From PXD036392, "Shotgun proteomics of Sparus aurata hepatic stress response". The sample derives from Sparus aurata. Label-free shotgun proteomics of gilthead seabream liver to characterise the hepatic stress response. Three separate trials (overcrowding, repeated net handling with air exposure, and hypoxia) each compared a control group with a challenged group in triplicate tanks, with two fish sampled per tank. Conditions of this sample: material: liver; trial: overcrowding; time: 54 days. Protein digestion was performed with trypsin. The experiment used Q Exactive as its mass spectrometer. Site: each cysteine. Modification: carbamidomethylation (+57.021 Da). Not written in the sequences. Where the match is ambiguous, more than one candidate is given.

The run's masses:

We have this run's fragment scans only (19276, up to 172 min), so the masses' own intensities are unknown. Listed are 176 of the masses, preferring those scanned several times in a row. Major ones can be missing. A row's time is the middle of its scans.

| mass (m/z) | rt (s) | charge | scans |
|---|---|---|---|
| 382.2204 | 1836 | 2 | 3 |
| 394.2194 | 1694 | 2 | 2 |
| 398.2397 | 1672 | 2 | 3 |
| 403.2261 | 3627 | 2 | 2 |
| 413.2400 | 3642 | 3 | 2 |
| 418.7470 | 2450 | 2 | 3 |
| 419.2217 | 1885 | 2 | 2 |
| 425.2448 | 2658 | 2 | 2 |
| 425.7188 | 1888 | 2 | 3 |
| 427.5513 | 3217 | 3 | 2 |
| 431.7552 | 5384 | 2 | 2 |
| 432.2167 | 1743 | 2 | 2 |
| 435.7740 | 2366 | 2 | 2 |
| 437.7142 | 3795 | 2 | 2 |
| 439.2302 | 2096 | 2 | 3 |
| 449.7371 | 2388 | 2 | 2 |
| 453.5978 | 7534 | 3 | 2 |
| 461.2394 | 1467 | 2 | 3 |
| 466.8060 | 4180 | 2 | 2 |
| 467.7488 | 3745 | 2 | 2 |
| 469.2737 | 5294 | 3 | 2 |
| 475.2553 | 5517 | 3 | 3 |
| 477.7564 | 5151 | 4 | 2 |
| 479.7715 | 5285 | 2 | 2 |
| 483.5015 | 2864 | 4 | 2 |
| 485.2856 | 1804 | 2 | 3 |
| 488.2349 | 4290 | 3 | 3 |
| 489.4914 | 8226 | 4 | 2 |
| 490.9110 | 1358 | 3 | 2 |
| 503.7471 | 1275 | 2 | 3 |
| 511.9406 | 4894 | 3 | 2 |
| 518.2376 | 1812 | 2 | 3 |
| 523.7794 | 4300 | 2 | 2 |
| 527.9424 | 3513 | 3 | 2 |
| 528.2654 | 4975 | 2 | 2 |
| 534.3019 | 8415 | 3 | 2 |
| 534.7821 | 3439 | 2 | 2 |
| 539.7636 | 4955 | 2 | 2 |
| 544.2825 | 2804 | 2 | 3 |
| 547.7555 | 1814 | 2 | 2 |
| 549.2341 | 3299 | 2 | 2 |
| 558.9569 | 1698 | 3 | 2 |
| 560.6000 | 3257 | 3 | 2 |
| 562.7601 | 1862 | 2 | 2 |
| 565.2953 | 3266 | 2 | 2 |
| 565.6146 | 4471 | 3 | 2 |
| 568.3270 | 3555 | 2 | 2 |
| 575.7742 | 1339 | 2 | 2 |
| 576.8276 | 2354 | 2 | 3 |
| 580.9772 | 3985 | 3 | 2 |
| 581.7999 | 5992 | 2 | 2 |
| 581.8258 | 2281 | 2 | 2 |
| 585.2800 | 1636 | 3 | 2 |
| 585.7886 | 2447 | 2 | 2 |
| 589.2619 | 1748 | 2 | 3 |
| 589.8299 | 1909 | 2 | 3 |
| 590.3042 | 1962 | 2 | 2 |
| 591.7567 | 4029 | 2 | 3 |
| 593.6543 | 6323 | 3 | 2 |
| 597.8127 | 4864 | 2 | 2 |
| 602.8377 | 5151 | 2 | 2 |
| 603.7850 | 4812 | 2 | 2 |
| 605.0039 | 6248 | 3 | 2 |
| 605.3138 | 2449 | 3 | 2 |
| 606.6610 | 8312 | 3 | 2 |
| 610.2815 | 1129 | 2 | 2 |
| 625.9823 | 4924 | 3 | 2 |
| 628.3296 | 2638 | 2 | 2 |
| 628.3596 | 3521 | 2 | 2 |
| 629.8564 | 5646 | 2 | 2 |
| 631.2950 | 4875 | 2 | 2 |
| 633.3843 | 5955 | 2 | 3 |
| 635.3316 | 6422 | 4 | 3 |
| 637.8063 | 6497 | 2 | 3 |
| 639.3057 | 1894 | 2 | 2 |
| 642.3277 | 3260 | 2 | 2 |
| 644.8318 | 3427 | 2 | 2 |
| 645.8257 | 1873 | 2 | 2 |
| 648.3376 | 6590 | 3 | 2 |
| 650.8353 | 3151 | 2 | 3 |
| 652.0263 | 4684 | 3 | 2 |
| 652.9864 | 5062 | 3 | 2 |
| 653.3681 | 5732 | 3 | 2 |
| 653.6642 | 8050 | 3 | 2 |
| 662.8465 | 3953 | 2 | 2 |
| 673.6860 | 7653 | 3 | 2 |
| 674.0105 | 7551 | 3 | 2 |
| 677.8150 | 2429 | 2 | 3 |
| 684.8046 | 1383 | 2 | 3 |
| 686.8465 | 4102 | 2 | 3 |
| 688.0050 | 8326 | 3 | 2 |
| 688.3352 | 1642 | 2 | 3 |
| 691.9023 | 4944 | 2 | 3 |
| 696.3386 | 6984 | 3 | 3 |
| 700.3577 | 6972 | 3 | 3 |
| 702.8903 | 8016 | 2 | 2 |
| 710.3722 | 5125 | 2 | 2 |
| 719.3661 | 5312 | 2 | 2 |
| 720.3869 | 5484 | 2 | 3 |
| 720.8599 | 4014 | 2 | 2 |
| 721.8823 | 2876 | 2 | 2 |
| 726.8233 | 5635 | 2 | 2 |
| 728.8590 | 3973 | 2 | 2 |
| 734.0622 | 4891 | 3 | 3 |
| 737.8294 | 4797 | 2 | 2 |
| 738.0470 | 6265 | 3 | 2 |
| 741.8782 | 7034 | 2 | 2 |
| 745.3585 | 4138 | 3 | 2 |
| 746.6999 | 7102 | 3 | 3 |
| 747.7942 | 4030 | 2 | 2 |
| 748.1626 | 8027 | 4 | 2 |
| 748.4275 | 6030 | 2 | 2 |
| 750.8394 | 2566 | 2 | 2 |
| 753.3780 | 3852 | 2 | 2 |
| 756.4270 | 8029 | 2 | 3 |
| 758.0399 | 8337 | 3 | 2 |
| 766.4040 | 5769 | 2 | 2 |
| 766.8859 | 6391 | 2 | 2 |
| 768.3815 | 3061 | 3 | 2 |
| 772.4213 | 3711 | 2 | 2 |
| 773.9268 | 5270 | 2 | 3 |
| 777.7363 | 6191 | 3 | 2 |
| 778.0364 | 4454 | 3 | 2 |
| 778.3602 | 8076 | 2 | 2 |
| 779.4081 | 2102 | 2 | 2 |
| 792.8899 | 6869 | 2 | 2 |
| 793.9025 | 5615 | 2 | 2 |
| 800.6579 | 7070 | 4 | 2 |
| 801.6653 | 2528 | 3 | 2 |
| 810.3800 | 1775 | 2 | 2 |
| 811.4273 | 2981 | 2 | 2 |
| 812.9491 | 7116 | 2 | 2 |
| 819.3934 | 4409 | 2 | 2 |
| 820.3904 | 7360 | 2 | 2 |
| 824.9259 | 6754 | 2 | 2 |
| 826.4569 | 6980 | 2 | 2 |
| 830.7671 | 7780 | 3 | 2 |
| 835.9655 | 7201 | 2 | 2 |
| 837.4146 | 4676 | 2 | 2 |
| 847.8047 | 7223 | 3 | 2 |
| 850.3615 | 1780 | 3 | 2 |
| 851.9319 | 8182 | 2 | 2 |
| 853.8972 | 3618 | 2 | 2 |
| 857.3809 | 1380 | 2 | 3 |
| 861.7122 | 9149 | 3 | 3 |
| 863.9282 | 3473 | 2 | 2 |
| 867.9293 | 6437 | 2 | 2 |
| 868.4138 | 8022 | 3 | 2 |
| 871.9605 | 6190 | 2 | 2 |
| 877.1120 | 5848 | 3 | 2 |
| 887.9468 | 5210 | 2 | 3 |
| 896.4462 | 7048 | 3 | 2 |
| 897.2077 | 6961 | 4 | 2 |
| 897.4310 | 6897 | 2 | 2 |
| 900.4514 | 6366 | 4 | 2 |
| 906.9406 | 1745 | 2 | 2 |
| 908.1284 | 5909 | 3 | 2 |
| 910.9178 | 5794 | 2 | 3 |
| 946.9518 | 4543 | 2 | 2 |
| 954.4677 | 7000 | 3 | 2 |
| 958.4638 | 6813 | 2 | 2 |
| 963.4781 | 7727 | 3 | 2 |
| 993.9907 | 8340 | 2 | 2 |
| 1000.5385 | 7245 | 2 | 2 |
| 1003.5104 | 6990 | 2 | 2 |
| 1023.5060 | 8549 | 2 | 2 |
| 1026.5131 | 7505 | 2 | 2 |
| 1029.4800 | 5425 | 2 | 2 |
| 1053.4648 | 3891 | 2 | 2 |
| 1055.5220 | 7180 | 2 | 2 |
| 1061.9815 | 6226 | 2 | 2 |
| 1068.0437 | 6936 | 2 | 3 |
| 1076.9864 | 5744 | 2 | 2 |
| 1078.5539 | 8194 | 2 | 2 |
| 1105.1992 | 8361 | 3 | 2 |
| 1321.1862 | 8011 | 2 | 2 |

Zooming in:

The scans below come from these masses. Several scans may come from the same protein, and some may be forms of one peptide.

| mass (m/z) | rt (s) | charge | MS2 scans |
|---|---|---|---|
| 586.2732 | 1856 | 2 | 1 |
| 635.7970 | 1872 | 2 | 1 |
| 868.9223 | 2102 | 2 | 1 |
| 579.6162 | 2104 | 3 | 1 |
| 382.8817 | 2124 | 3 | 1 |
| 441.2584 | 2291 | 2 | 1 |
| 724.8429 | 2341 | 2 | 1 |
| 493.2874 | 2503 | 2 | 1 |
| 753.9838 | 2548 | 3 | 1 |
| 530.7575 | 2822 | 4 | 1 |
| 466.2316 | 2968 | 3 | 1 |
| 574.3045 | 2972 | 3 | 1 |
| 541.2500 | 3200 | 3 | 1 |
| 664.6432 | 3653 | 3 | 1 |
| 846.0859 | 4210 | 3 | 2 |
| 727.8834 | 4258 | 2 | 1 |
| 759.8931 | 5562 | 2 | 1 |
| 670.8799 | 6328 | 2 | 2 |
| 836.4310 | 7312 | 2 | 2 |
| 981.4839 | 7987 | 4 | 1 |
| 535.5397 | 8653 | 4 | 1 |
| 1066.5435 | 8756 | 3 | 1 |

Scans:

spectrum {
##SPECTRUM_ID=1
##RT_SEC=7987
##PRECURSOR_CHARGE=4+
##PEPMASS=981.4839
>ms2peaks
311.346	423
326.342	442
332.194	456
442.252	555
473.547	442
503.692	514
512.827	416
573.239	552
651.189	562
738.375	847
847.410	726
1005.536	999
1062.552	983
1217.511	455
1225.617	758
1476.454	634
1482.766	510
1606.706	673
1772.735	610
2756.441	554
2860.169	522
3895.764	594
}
Suggested sequence: YNGTHIPESPLQFYVNHASSPSVTAYGPGLSYGVANK, 60%
Annotated peaks:
* 1005.536 = y10
* 1062.552 = y11
* 738.375 = y7
* 1225.617 = y12
* 573.239 = b5
* 332.194 = y3

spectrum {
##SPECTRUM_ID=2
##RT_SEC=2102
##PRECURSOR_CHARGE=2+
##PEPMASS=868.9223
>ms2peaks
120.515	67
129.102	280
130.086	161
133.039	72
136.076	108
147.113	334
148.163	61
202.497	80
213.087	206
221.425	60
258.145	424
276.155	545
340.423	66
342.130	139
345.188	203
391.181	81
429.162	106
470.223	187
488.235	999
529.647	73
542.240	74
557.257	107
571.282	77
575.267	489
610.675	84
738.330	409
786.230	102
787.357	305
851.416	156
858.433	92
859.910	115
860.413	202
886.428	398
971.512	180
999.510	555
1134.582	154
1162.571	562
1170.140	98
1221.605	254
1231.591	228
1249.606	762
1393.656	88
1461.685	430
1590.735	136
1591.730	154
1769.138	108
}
Suggested sequence: TSRPESEVIYSPDEK, 99%
Annotated peaks:
* 488.235 = y4
* 1249.606 = b11
* 1162.571 = b10
* 999.510 = b9
* 276.155 = y2
* 575.267 = y5
* 1461.685 = b13
* 258.145 = y2-H2O
* 738.330 = y6
* 886.428 = b8
* 147.113 = y1
* 787.357 = b7
* 129.102 = y1-H2O
* 1221.605 = a11
* 1231.591 = b11-H2O
* 213.087 = internal PD
* 345.188 = b3
* 860.413 = prec-NH3++
* 470.223 = y4-H2O
* 971.512 = a9
* 130.086 = y1-NH3
* 851.416 = y7
* 1591.730 = b14 M+1
* 1134.582 = a10
* 342.130 = internal PDE
* 1590.735 = b14
* 859.910 = prec-H2O++
* 136.076 = immonium Y
* 557.257 = y5-H2O
* 429.162 = internal SPDE
* 858.433 = a8
* 391.181 = y3
* 571.282 = b5

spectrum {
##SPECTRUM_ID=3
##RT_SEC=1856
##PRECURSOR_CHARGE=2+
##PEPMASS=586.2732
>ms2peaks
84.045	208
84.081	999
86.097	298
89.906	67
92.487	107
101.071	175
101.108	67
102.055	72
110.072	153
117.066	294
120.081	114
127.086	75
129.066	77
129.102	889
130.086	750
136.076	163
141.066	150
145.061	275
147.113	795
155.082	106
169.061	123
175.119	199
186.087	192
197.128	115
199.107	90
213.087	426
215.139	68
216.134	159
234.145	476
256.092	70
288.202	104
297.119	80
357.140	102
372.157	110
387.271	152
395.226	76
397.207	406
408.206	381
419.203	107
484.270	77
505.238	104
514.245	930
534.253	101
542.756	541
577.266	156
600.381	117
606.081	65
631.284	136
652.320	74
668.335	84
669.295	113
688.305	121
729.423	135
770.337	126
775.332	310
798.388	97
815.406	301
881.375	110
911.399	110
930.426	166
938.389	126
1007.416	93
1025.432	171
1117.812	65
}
Suggested sequence: SGPDFRDYSK, 99%
Annotated peaks:
* 84.081 = immonium K-NH3
* 514.245 = y8++
* 129.102 = y1-H2O
* 147.113 = y1
* 130.086 = y1-NH3
* 542.756 = y9++
* 234.145 = y2
* 213.087 = internal PD
* 397.207 = y3
* 408.206 = y6++
* 775.332 = b7
* 815.406 = y6
* 117.066 = a2
* 145.061 = b2
* 1025.432 = b9
* 930.426 = y7
* 136.076 = immonium Y
* 216.134 = y2-H2O
* 577.266 = prec-H2O++
* 631.284 = internal PDFRD
* 120.081 = immonium F
* 419.203 = internal DFR
* 155.082 = internal GP
* 505.238 = y8-H2O++
* 357.140 = b4
* 1007.416 = b9-H2O
* 668.335 = y5
* 127.086 = internal GP-CO
* 101.108 = immonium K

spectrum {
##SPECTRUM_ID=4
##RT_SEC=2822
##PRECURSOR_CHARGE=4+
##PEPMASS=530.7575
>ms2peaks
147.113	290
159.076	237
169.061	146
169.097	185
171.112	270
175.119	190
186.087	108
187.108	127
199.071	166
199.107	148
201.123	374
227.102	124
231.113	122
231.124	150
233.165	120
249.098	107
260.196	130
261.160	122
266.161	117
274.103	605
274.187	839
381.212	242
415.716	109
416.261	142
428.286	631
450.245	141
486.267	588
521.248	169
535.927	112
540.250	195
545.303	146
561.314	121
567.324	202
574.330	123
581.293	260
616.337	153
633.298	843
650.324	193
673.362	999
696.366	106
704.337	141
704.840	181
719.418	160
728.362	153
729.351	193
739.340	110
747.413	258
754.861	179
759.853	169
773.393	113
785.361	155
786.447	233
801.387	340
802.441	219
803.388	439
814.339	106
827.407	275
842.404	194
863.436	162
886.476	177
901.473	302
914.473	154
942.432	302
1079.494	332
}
Suggested sequence: LGQSEPTSLQHDMETYRK, 99%
Annotated peaks:
* 803.388 = y13++
* 1079.494 = y8
* 942.432 = y7
* 147.113 = y1
* 827.407 = y6
* 171.112 = b2
* 567.324 = y4
* 540.250 = y8++
* 704.840 = y11++ M+1
* 754.861 = y12++
* 704.337 = y11++
* 535.927 = y13+++
* 696.366 = y5
Probably co-isolated: KHPEASVNFAEFSK (3+, m/z 530.94): b2 266.161, y3 381.212, y5 581.293, b6 650.324, y6 728.362, y7 842.404, b8 863.436

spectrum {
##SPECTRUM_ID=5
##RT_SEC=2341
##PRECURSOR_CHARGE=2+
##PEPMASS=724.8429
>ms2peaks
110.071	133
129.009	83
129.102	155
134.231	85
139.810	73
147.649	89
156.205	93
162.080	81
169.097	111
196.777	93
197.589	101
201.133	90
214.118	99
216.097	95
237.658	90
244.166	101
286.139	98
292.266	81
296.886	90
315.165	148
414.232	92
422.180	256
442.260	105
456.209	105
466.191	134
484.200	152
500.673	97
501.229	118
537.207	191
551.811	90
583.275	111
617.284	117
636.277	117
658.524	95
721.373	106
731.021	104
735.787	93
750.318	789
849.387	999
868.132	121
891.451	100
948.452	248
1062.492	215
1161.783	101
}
Suggested sequence: VGETNVVNVDCSR, 99%
Annotated peaks:
* 849.387 = y7
* 750.318 = y6
* 422.180 = y3
* 948.452 = y8
* 1062.492 = y9
* 537.207 = y4
* 129.102 = a2
* 484.200 = b5-NH3
* 315.165 = internal TNV
* 501.229 = b5
* 636.277 = y5
* 583.275 = b6-NH3
* 214.118 = internal NV
* 286.139 = b3
* 216.097 = internal TN
* 414.232 = internal TNVV

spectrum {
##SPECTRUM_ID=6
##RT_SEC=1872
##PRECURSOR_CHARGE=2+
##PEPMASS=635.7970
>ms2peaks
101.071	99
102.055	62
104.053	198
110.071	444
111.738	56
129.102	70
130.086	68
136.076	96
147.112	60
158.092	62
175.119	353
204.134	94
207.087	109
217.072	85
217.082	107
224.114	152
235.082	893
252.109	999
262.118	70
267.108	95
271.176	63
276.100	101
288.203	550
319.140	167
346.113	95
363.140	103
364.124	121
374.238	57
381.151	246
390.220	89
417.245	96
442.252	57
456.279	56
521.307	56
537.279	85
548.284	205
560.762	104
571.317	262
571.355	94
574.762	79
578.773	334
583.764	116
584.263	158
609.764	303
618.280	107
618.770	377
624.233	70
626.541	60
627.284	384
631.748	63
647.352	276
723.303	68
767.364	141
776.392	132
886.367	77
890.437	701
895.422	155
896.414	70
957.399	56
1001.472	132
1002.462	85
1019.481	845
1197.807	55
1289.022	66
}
Suggested sequence: NHENEVMELR, 99%
Annotated peaks:
* 252.109 = b2
* 235.082 = b2-NH3
* 1019.481 = y8
* 890.437 = y7
* 288.203 = y2
* 110.071 = immonium H
* 627.284 = prec-NH3++
* 175.119 = y1
* 578.773 = y9++
* 647.352 = y5
* 381.151 = b3
* 548.284 = y4
* 104.053 = immonium M
* 224.114 = a2
* 776.392 = y6
* 1001.472 = y8-H2O
* 364.124 = b3-NH3
* 363.140 = b3-H2O
* 417.245 = y3
* 267.108 = internal HE
* 1002.462 = y8-NH3
* 624.233 = b5
* 723.303 = b6
* 271.176 = y2-NH3
* 158.092 = y1-NH3
* 102.055 = immonium E

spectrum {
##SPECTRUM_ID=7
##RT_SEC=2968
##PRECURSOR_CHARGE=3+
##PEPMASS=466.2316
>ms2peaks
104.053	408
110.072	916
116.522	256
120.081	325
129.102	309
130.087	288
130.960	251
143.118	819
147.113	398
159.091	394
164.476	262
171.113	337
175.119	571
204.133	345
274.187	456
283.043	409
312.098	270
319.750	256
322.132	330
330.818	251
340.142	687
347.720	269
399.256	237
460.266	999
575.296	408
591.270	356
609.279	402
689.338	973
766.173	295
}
Suggested sequence: MAHPATVNDWVR, 99%
Annotated peaks:
* 460.266 = y3
* 689.338 = y5
* 110.072 = immonium H
* 340.142 = b3
* 175.119 = y1
* 274.187 = y2
* 104.053 = immonium M
* 575.296 = y4
* 609.279 = b6
* 159.091 = immonium W
* 591.270 = b6-H2O
* 322.132 = b3-H2O

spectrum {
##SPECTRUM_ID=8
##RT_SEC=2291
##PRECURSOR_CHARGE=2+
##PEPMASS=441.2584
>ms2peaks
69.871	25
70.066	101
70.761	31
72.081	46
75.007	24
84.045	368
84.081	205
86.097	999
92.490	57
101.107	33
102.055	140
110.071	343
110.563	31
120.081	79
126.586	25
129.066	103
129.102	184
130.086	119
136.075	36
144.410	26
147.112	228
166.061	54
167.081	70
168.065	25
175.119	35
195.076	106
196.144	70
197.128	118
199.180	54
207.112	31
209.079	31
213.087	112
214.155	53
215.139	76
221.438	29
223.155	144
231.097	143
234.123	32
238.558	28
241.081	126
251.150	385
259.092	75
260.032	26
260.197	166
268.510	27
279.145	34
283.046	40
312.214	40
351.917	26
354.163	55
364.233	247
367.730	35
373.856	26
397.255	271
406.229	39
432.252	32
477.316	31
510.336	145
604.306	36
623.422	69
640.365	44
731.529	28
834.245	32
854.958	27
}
Suggested sequence: EELIHLK, 95%
Annotated peaks:
* 86.097 = immonium L/I
* 251.150 = internal IH
* 84.045 = immonium E-H2O
* 110.071 = immonium H
* 397.255 = y3
* 364.233 = internal LIH
* 147.112 = y1
* 84.081 = immonium K-NH3
* 129.102 = y1-H2O
* 260.197 = y2
* 510.336 = y4
* 223.155 = internal IH-CO
* 231.097 = a2
* 102.055 = a1
* 241.081 = b2-H2O
* 130.086 = y1-NH3
* 259.092 = b2
* 623.422 = y5
* 354.163 = b3-H2O
* 312.214 = y5++
* 604.306 = b5-H2O
* 367.730 = y6-H2O++
* 101.107 = immonium K
* 432.252 = prec-H2O++
* 477.316 = internal LIHL

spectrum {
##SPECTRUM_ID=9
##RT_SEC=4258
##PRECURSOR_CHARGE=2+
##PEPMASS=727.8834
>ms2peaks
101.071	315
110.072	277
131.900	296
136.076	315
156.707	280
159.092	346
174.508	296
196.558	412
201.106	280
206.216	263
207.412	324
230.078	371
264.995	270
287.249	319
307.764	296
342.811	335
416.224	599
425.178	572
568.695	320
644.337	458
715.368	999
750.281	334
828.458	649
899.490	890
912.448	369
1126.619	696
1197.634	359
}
Suggested sequence: EAGAGGLAIAVEGPSR, 90%
Annotated peaks:
* 715.368 = y7
* 899.490 = y9
* 1126.619 = y12
* 828.458 = y8
* 416.224 = y4
* 425.178 = b6-H2O
* 644.337 = y6

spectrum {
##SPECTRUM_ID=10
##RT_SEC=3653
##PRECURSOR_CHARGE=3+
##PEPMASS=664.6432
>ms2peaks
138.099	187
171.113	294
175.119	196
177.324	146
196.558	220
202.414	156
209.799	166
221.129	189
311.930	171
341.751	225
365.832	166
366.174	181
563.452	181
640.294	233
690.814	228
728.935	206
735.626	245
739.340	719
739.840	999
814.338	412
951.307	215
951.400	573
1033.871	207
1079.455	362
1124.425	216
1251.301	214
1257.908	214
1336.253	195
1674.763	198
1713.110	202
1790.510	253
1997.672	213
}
Relative to scan 4, the neutral mass is about 128.09 Da lighter. Recurring here: scan 4's b2. Moved by the same mass, divided by the ion's charge: scan 4's y7 to 814.338 (y6 here), y8 to 951.400 (y7 here), y11++ to 640.294 (y10++ here), y12++ to 690.814 (y11++ here), y13++ to 739.340 (y12++ here).
Suggested sequence: LGQSEPTSLQHDMETYR, 99%
Annotated peaks:
* 739.840 = y12++ M+1
* 739.340 = y12++
* 951.400 = y7
* 814.338 = y6
* 1079.455 = y8
* 171.113 = b2
* 640.294 = y10++
* 690.814 = y11++
* 175.119 = y1

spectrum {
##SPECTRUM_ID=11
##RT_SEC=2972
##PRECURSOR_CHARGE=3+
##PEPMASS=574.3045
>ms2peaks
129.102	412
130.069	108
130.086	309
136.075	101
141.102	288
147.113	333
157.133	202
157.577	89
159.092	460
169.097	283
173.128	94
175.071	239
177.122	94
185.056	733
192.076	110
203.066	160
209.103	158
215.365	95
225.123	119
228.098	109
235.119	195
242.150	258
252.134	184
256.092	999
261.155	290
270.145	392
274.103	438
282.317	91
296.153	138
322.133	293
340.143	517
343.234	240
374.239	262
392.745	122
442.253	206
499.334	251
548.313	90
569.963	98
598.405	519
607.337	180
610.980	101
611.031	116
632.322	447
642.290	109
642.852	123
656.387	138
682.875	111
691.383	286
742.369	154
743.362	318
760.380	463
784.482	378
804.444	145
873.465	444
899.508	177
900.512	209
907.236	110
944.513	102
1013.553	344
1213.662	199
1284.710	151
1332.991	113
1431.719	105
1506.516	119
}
Relative to scan 7, the neutral mass is about 324.22 Da heavier. Shared peaks include scan 7's b3. Moved by the same mass: scan 7's y1 to 499.334 (y4 here), y2 to 598.405 (y5 here), y3 to 784.482 (y6 here), y4 to 899.508 (y7 here), y5 to 1013.553 (y8 here).
Suggested sequence: MAHPATVNDWVRPVK, 99%
Annotated peaks:
* 598.405 = y5
* 340.143 = b3
* 159.092 = immonium W
* 129.102 = y1-H2O
* 270.145 = internal PAT
* 784.482 = y6
* 1013.553 = y8
* 147.113 = y1
* 130.086 = y1-NH3
* 322.133 = b3-H2O
* 691.383 = y12++
* 499.334 = y4
* 343.234 = y3
* 442.253 = internal WVR
* 1213.662 = y10
* 252.134 = internal PAT-H2O
* 607.337 = y10++
* 899.508 = y7
* 1284.710 = y11
* 642.852 = y11++
* 392.745 = y6++
* 682.875 = y12-NH3++

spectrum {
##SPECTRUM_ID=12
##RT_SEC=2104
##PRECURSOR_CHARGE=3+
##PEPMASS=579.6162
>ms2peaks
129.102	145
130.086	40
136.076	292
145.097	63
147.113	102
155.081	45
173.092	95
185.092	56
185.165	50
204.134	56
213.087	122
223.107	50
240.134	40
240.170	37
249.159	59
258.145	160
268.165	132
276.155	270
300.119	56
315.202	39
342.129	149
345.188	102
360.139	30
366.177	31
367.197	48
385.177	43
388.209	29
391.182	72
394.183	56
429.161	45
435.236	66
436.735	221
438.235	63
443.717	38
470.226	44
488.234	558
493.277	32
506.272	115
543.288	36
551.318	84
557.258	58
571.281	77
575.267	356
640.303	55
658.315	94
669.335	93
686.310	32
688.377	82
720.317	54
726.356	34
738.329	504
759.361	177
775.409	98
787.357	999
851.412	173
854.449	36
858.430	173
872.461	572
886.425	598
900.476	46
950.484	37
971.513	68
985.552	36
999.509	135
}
The same neutral mass as scan 2, at another charge and at about the same time. The peaks in common include scan 2's b9, y1, y2, y3, y4, y5, y6 and y7.
Suggested sequence: TSRPESEVIYSPDEK, 99%
Annotated peaks:
* 787.357 = b7
* 886.425 = b8
* 488.234 = y4
* 738.329 = y6
* 575.267 = y5
* 136.076 = immonium Y
* 276.155 = y2
* 759.361 = a7
* 858.430 = a8
* 851.412 = y7
* 258.145 = y2-H2O
* 342.129 = internal PDE
* 129.102 = y1-H2O
* 999.509 = b9
* 213.087 = internal PD
* 147.113 = y1
* 345.188 = b3
* 658.315 = b6
* 571.281 = b5
* 391.182 = y3
* 971.513 = a9
* 557.258 = y5-H2O
* 300.119 = internal SPD
* 394.183 = b7++
* 185.092 = internal SP
* 640.303 = b6-H2O
* 720.317 = y6-H2O
* 429.161 = internal SPDE
* 470.226 = y4-H2O
* 385.177 = b7-H2O++
* 130.086 = y1-NH3
* 443.717 = b8++
* 950.484 = y8
* 543.288 = a5

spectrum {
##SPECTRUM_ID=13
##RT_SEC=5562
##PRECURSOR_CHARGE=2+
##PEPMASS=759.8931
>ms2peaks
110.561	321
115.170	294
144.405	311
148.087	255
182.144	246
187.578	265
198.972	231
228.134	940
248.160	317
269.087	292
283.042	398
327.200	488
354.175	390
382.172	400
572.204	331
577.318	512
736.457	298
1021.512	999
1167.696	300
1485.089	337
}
Suggested sequence: GGLVGNPAEFTIDTK, 90%
Annotated peaks:
* 1021.512 = y9
* 228.134 = b3
* 577.318 = y5
* 327.200 = b4
* 248.160 = y2

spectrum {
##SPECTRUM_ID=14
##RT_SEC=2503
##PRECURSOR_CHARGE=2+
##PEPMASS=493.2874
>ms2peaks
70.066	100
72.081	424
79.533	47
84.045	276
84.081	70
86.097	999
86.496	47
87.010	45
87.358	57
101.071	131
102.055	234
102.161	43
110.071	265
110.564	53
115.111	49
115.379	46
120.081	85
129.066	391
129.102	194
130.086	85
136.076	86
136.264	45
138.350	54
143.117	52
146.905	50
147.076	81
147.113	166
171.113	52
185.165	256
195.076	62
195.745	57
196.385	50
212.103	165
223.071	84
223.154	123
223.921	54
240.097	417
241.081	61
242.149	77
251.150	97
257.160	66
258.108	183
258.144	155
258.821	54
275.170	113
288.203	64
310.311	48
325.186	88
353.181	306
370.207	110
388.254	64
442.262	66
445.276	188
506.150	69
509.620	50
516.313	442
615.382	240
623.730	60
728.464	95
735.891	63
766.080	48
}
Suggested sequence: EQLVAGLQK, 99%
Annotated peaks:
* 86.097 = immonium L/I
* 516.313 = y5
* 72.081 = immonium V
* 240.097 = b2-H2O
* 129.066 = internal AG
* 353.181 = b3-H2O
* 84.045 = immonium E-H2O
* 615.382 = y6
* 102.055 = a1
* 129.102 = y1-H2O
* 445.276 = y4
* 258.108 = b2
* 147.113 = y1
* 258.144 = y2-NH3
* 101.071 = immonium Q
* 275.170 = y2
* 370.207 = internal AGLQ
* 728.464 = y7
* 130.086 = y1-NH3
* 242.149 = internal QL
* 84.081 = immonium K-NH3
* 257.160 = y2-H2O
* 388.254 = y3
* 241.081 = b2-NH3
* 143.117 = internal VA-CO
* 171.113 = internal VA

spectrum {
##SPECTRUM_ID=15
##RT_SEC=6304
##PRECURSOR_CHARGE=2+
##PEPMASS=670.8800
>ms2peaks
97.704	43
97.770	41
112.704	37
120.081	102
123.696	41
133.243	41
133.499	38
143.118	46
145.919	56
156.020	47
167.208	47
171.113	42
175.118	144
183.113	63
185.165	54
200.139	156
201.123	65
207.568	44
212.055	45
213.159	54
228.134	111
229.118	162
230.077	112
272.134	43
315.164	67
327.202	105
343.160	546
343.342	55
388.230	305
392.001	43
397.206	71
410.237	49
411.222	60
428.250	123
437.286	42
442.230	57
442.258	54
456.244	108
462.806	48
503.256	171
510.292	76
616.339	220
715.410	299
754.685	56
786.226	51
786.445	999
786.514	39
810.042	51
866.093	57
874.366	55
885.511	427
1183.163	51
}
Suggested sequence: LDNLVAVIDVNR, 99%
Annotated peaks:
* 786.445 = y7
* 343.160 = b3
* 885.511 = y8
* 388.230 = y3
* 715.410 = y6
* 616.339 = y5
* 503.256 = y4
* 229.118 = b2
* 200.139 = internal NL-CO
* 175.118 = y1
* 428.250 = a4
* 230.077 = internal DN
* 228.134 = internal NL
* 456.244 = b4
* 327.202 = internal NLV
* 315.164 = a3
* 201.123 = a2
* 442.230 = internal DNLV
* 185.165 = internal LV-CO
* 213.159 = internal LV
* 143.118 = internal VA-CO
* 272.134 = y2-NH3
* 171.113 = internal VA

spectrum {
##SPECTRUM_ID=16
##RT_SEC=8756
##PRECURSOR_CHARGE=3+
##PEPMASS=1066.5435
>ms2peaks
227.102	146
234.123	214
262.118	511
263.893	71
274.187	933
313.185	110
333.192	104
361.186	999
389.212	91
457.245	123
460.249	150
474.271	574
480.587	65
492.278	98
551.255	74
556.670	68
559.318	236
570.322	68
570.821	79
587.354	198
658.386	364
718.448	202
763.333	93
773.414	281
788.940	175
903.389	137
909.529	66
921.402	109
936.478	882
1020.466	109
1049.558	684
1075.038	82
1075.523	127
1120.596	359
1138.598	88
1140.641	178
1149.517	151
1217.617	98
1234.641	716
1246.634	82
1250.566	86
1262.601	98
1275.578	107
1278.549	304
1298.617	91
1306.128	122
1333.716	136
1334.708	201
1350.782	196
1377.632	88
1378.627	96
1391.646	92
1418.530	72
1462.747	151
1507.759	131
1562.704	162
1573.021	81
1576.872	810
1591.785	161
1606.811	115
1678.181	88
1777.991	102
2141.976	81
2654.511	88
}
Suggested sequence: NFVLIPQHTSPDSAVEEVNALYDVVADVR, 99%
Annotated peaks:
* 361.186 = b3
* 274.187 = y2
* 936.478 = y8
* 1234.641 = b11
* 1049.558 = y9
* 474.271 = b4
* 262.118 = b2
* 658.386 = y6
* 1120.596 = y10
* 773.414 = y7
* 559.318 = y5
* 234.123 = a2
* 1334.708 = y12 M+1
* 587.354 = b5
* 1591.785 = y14
* 1462.747 = y13
* 460.249 = y4
* 1333.716 = y12
* 1507.759 = b14
* 457.245 = b4-NH3
* 1306.128 = y24++
* 1606.811 = b15
* 333.192 = a3
* 1217.617 = b11-NH3
* 389.212 = y3
* 1075.038 = b20++
* 551.255 = internal PQHTS
* 570.322 = b5-NH3

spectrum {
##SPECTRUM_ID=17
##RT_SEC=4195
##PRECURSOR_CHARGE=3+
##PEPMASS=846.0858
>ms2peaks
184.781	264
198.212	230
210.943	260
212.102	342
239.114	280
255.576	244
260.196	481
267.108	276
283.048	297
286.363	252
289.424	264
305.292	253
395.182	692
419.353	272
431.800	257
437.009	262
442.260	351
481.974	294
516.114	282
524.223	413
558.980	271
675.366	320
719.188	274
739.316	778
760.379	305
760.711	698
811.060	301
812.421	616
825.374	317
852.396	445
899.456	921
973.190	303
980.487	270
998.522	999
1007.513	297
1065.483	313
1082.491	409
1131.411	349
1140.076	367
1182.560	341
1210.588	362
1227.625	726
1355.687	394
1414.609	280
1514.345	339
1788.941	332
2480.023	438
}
Suggested sequence: AWHESQITEVQTQVSHNTEALK, 99%
Annotated peaks:
* 998.522 = y9
* 899.456 = y8
* 739.316 = b6
* 1227.625 = y11
* 760.711 = y20+++ M+1
* 395.182 = b3
* 812.421 = y7
* 260.196 = y2
* 852.396 = b7
* 524.223 = b4
* 1082.491 = b9
* 1355.687 = y12
* 1140.076 = y20++
* 442.260 = y4-H2O
* 675.366 = y6
* 760.379 = y20+++
* 239.114 = internal HE-CO
* 267.108 = internal HE

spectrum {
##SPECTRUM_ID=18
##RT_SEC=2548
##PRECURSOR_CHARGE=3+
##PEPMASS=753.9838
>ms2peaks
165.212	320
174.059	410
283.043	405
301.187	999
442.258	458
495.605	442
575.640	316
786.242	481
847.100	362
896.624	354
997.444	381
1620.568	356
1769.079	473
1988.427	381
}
Suggested sequence: (+42.01)-MEGDGSQATSGSLNDSQHDPGK, 60%
Annotated peaks:
* 301.187 = y3
* 174.059 = b1
* 997.444 = y9

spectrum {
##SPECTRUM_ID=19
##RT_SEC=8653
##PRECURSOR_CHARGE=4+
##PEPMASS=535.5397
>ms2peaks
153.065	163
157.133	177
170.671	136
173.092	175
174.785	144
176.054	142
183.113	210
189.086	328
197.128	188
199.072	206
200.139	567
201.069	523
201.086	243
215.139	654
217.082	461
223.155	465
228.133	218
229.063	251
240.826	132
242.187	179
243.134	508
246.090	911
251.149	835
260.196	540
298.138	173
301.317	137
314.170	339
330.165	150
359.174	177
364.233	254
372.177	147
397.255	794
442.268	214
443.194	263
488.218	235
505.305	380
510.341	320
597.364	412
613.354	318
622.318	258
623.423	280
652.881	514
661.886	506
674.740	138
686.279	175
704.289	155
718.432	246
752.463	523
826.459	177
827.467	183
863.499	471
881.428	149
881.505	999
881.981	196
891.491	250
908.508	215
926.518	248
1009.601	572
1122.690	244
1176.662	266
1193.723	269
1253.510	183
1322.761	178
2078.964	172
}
Compared with scan 8, this peptide measures about 1257.63 Da heavier. The peaks in common include scan 8's y2, y3, y4 and y5.
Suggested sequence: MNLESEIEALKEELIHLK, 99%
Annotated peaks:
* 881.505 = y7
* 246.090 = b2
* 251.149 = internal IH
* 397.255 = y3
* 215.139 = internal LE-CO
* 1009.601 = y8
* 200.139 = internal NL-CO
* 260.196 = y2
* 752.463 = y6
* 652.881 = y11-H2O++
* 243.134 = internal LE
* 661.886 = y11++
* 863.499 = y7-H2O
* 223.155 = internal IH-CO
* 217.082 = internal ES
* 597.364 = y10++
* 505.305 = y8++
* 314.170 = internal IEA
* 189.086 = internal ES-CO
* 510.341 = y4
* 623.423 = y5
* 1193.723 = y10
* 364.233 = internal LIH
* 229.063 = b2-NH3
* 718.432 = y12++
* 1122.690 = y9
* 201.086 = internal EA
* 488.218 = b4
* 228.133 = internal NL
* 442.268 = internal EALK
* 199.072 = internal ES-H2O
* 881.981 = y15-H2O++
* 242.187 = y2-H2O
* 1322.761 = y11
* 826.459 = y14++
* 359.174 = b3
* 173.092 = internal EA-CO
* 686.279 = b6-H2O
* 704.289 = b6
* 330.165 = internal LES
* 372.177 = internal EIE

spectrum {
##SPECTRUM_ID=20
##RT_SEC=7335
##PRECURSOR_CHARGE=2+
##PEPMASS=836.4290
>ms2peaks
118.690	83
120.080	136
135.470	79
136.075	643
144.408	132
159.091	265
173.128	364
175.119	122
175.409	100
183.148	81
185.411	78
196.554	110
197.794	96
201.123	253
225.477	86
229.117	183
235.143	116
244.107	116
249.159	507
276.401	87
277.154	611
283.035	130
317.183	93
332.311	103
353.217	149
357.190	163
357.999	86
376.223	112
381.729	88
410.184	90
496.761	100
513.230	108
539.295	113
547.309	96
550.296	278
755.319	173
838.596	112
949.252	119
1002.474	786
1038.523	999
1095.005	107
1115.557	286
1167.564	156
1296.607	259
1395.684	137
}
Suggested sequence: none found

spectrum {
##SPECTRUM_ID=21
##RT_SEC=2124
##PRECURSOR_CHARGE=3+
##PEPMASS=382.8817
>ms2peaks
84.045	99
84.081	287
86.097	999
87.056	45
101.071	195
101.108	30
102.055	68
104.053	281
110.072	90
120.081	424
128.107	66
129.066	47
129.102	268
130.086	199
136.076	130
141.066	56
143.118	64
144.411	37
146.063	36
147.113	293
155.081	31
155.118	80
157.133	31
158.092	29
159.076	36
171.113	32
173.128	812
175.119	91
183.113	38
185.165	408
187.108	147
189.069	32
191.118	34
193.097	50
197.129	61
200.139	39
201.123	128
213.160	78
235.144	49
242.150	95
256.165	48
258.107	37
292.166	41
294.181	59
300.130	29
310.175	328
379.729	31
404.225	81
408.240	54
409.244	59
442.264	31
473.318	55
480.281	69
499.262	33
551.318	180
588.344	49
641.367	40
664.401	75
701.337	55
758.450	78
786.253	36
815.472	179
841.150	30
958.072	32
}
Suggested sequence: TVMGGLDRAVK, 99%
Annotated peaks:
* 86.097 = immonium L/I
* 173.128 = a2
* 147.113 = y1
* 84.081 = immonium K-NH3
* 104.053 = immonium M
* 129.102 = y1-H2O
* 130.086 = y1-NH3
* 815.472 = y8
* 201.123 = b2
* 758.450 = y7
* 143.118 = internal GL-CO
* 473.318 = y4
* 408.240 = y8++
* 588.344 = y5
* 183.113 = b2-H2O
* 171.113 = internal GL
* 189.069 = internal MG
* 379.729 = y7++
* 101.108 = immonium K

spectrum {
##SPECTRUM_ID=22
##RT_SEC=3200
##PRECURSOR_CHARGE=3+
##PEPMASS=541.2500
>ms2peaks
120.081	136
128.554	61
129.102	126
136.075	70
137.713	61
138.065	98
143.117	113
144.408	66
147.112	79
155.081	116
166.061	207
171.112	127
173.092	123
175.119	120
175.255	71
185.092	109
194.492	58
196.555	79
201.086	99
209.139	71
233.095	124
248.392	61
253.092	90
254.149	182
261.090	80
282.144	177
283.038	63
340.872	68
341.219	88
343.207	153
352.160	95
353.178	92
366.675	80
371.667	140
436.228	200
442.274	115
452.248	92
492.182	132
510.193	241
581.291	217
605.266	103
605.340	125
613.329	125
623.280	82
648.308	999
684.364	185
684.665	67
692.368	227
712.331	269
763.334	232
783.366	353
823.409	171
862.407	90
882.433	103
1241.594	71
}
Suggested sequence: (+27.99)-HSEQIHVDPDNFR, 90%
Annotated peaks:
* 648.308 = y5
* 510.193 = b4
* 763.334 = y6
* 166.061 = b1
* 436.228 = y3
* 371.667 = b6-H2O++
* 120.081 = immonium F
* 492.182 = b4-H2O
* 175.119 = y1
* 605.266 = b5-H2O
* 138.065 = a1
* 352.160 = internal HVD
* 253.092 = b2
* 862.407 = y7
* 623.280 = b5

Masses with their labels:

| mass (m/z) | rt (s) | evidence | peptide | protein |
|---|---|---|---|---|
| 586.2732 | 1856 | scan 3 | SGPDFRDYSK | Keratin 18a, tandem duplicate 1 (A0A671U6B7) (or a close relative) |
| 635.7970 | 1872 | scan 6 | NHENEVMELR | Keratin 18a, tandem duplicate 1 (A0A671U6B7) (or a close relative) |
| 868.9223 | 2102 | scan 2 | TSRPESEVIYSPDEK | TKTL2 |
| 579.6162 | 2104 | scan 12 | TSRPESEVIYSPDEK | TKTL2 |
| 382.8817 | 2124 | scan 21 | TVMGGLDRAVK | HBE1 |
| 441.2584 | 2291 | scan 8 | EELIHLK | Keratin 18a, tandem duplicate 1 (A0A671U6B7) (or a close relative) |
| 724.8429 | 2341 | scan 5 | VGETNVVNVDCSR | FLNB |
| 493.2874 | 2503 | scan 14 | EQLVAGLQK | GOT2 |
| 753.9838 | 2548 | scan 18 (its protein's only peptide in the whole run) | (+42.01)-MEGDGSQATSGSLNDSQHDPGK (uncertain) | MSI2, if the peptide is right (rests on one peptide) |
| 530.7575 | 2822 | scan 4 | LGQSEPTSLQHDMETYRK | TKTL2 |
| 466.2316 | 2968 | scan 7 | MAHPATVNDWVR | trypsin (A0A671WIX1) |
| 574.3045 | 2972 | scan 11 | MAHPATVNDWVRPVK | trypsin (A0A671WIX1) |
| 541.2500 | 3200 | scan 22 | (+27.99)-HSEQIHVDPDNFR | HBE1 |
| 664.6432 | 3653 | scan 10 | LGQSEPTSLQHDMETYR | TKTL2 |
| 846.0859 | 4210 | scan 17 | AWHESQITEVQTQVSHNTEALK | Keratin 18a, tandem duplicate 1 (A0A671U6B7) (or a close relative) |
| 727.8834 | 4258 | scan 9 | EAGAGGLAIAVEGPSR | FLNB |
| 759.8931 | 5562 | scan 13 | GGLVGNPAEFTIDTK | FLNB |
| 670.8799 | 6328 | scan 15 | LDNLVAVIDVNR | TKTL2 |
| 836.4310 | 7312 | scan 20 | not assigned | - |
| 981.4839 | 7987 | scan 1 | YNGTHIPESPLQFYVNHASSPSVTAYGPGLSYGVANK (uncertain) | FLNB, if the peptide is right |
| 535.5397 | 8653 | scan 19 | MNLESEIEALKEELIHLK | Keratin 18a, tandem duplicate 1 (A0A671U6B7) (or a close relative) |
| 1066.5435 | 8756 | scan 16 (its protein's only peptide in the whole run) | NFVLIPQHTSPDSAVEEVNALYDVVADVR | DNASE1 (rests on one peptide) |

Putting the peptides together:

- Scans 2, 4, 10, 12 and 15: 4 peptides of Transketolase (TKTL2, A0A671UQV0). These scans cover residues 175-204 and 476-490 of its 626 residues.
- Scans 3, 6, 8, 17 and 19: 5 peptides of Keratin 18a, tandem duplicate 1 (LOC115585319, A0A671U6B7). These scans cover residues 120-129, 198-215, 217-226 and 270-291 of its 427 residues.
- Scans 5, 9 and 13: 3 peptides of Filamin B (FLNB, A0A671XU40). These scans cover residues 1046-1060, 1142-1154 and 2221-2236 of its 2605 residues. Scan 1 may belong here too.
- Scans 7 and 11: 2 peptides of trypsin (LOC115566650, A0A671WIX1). These scans cover residues 113-127 of its 247 residues.
- Scans 21 and 22: 2 peptides of Ba1 globin, like (HBE1, A0A671UR14). These scans cover residues 91-101 and 117-129 of its 172 residues.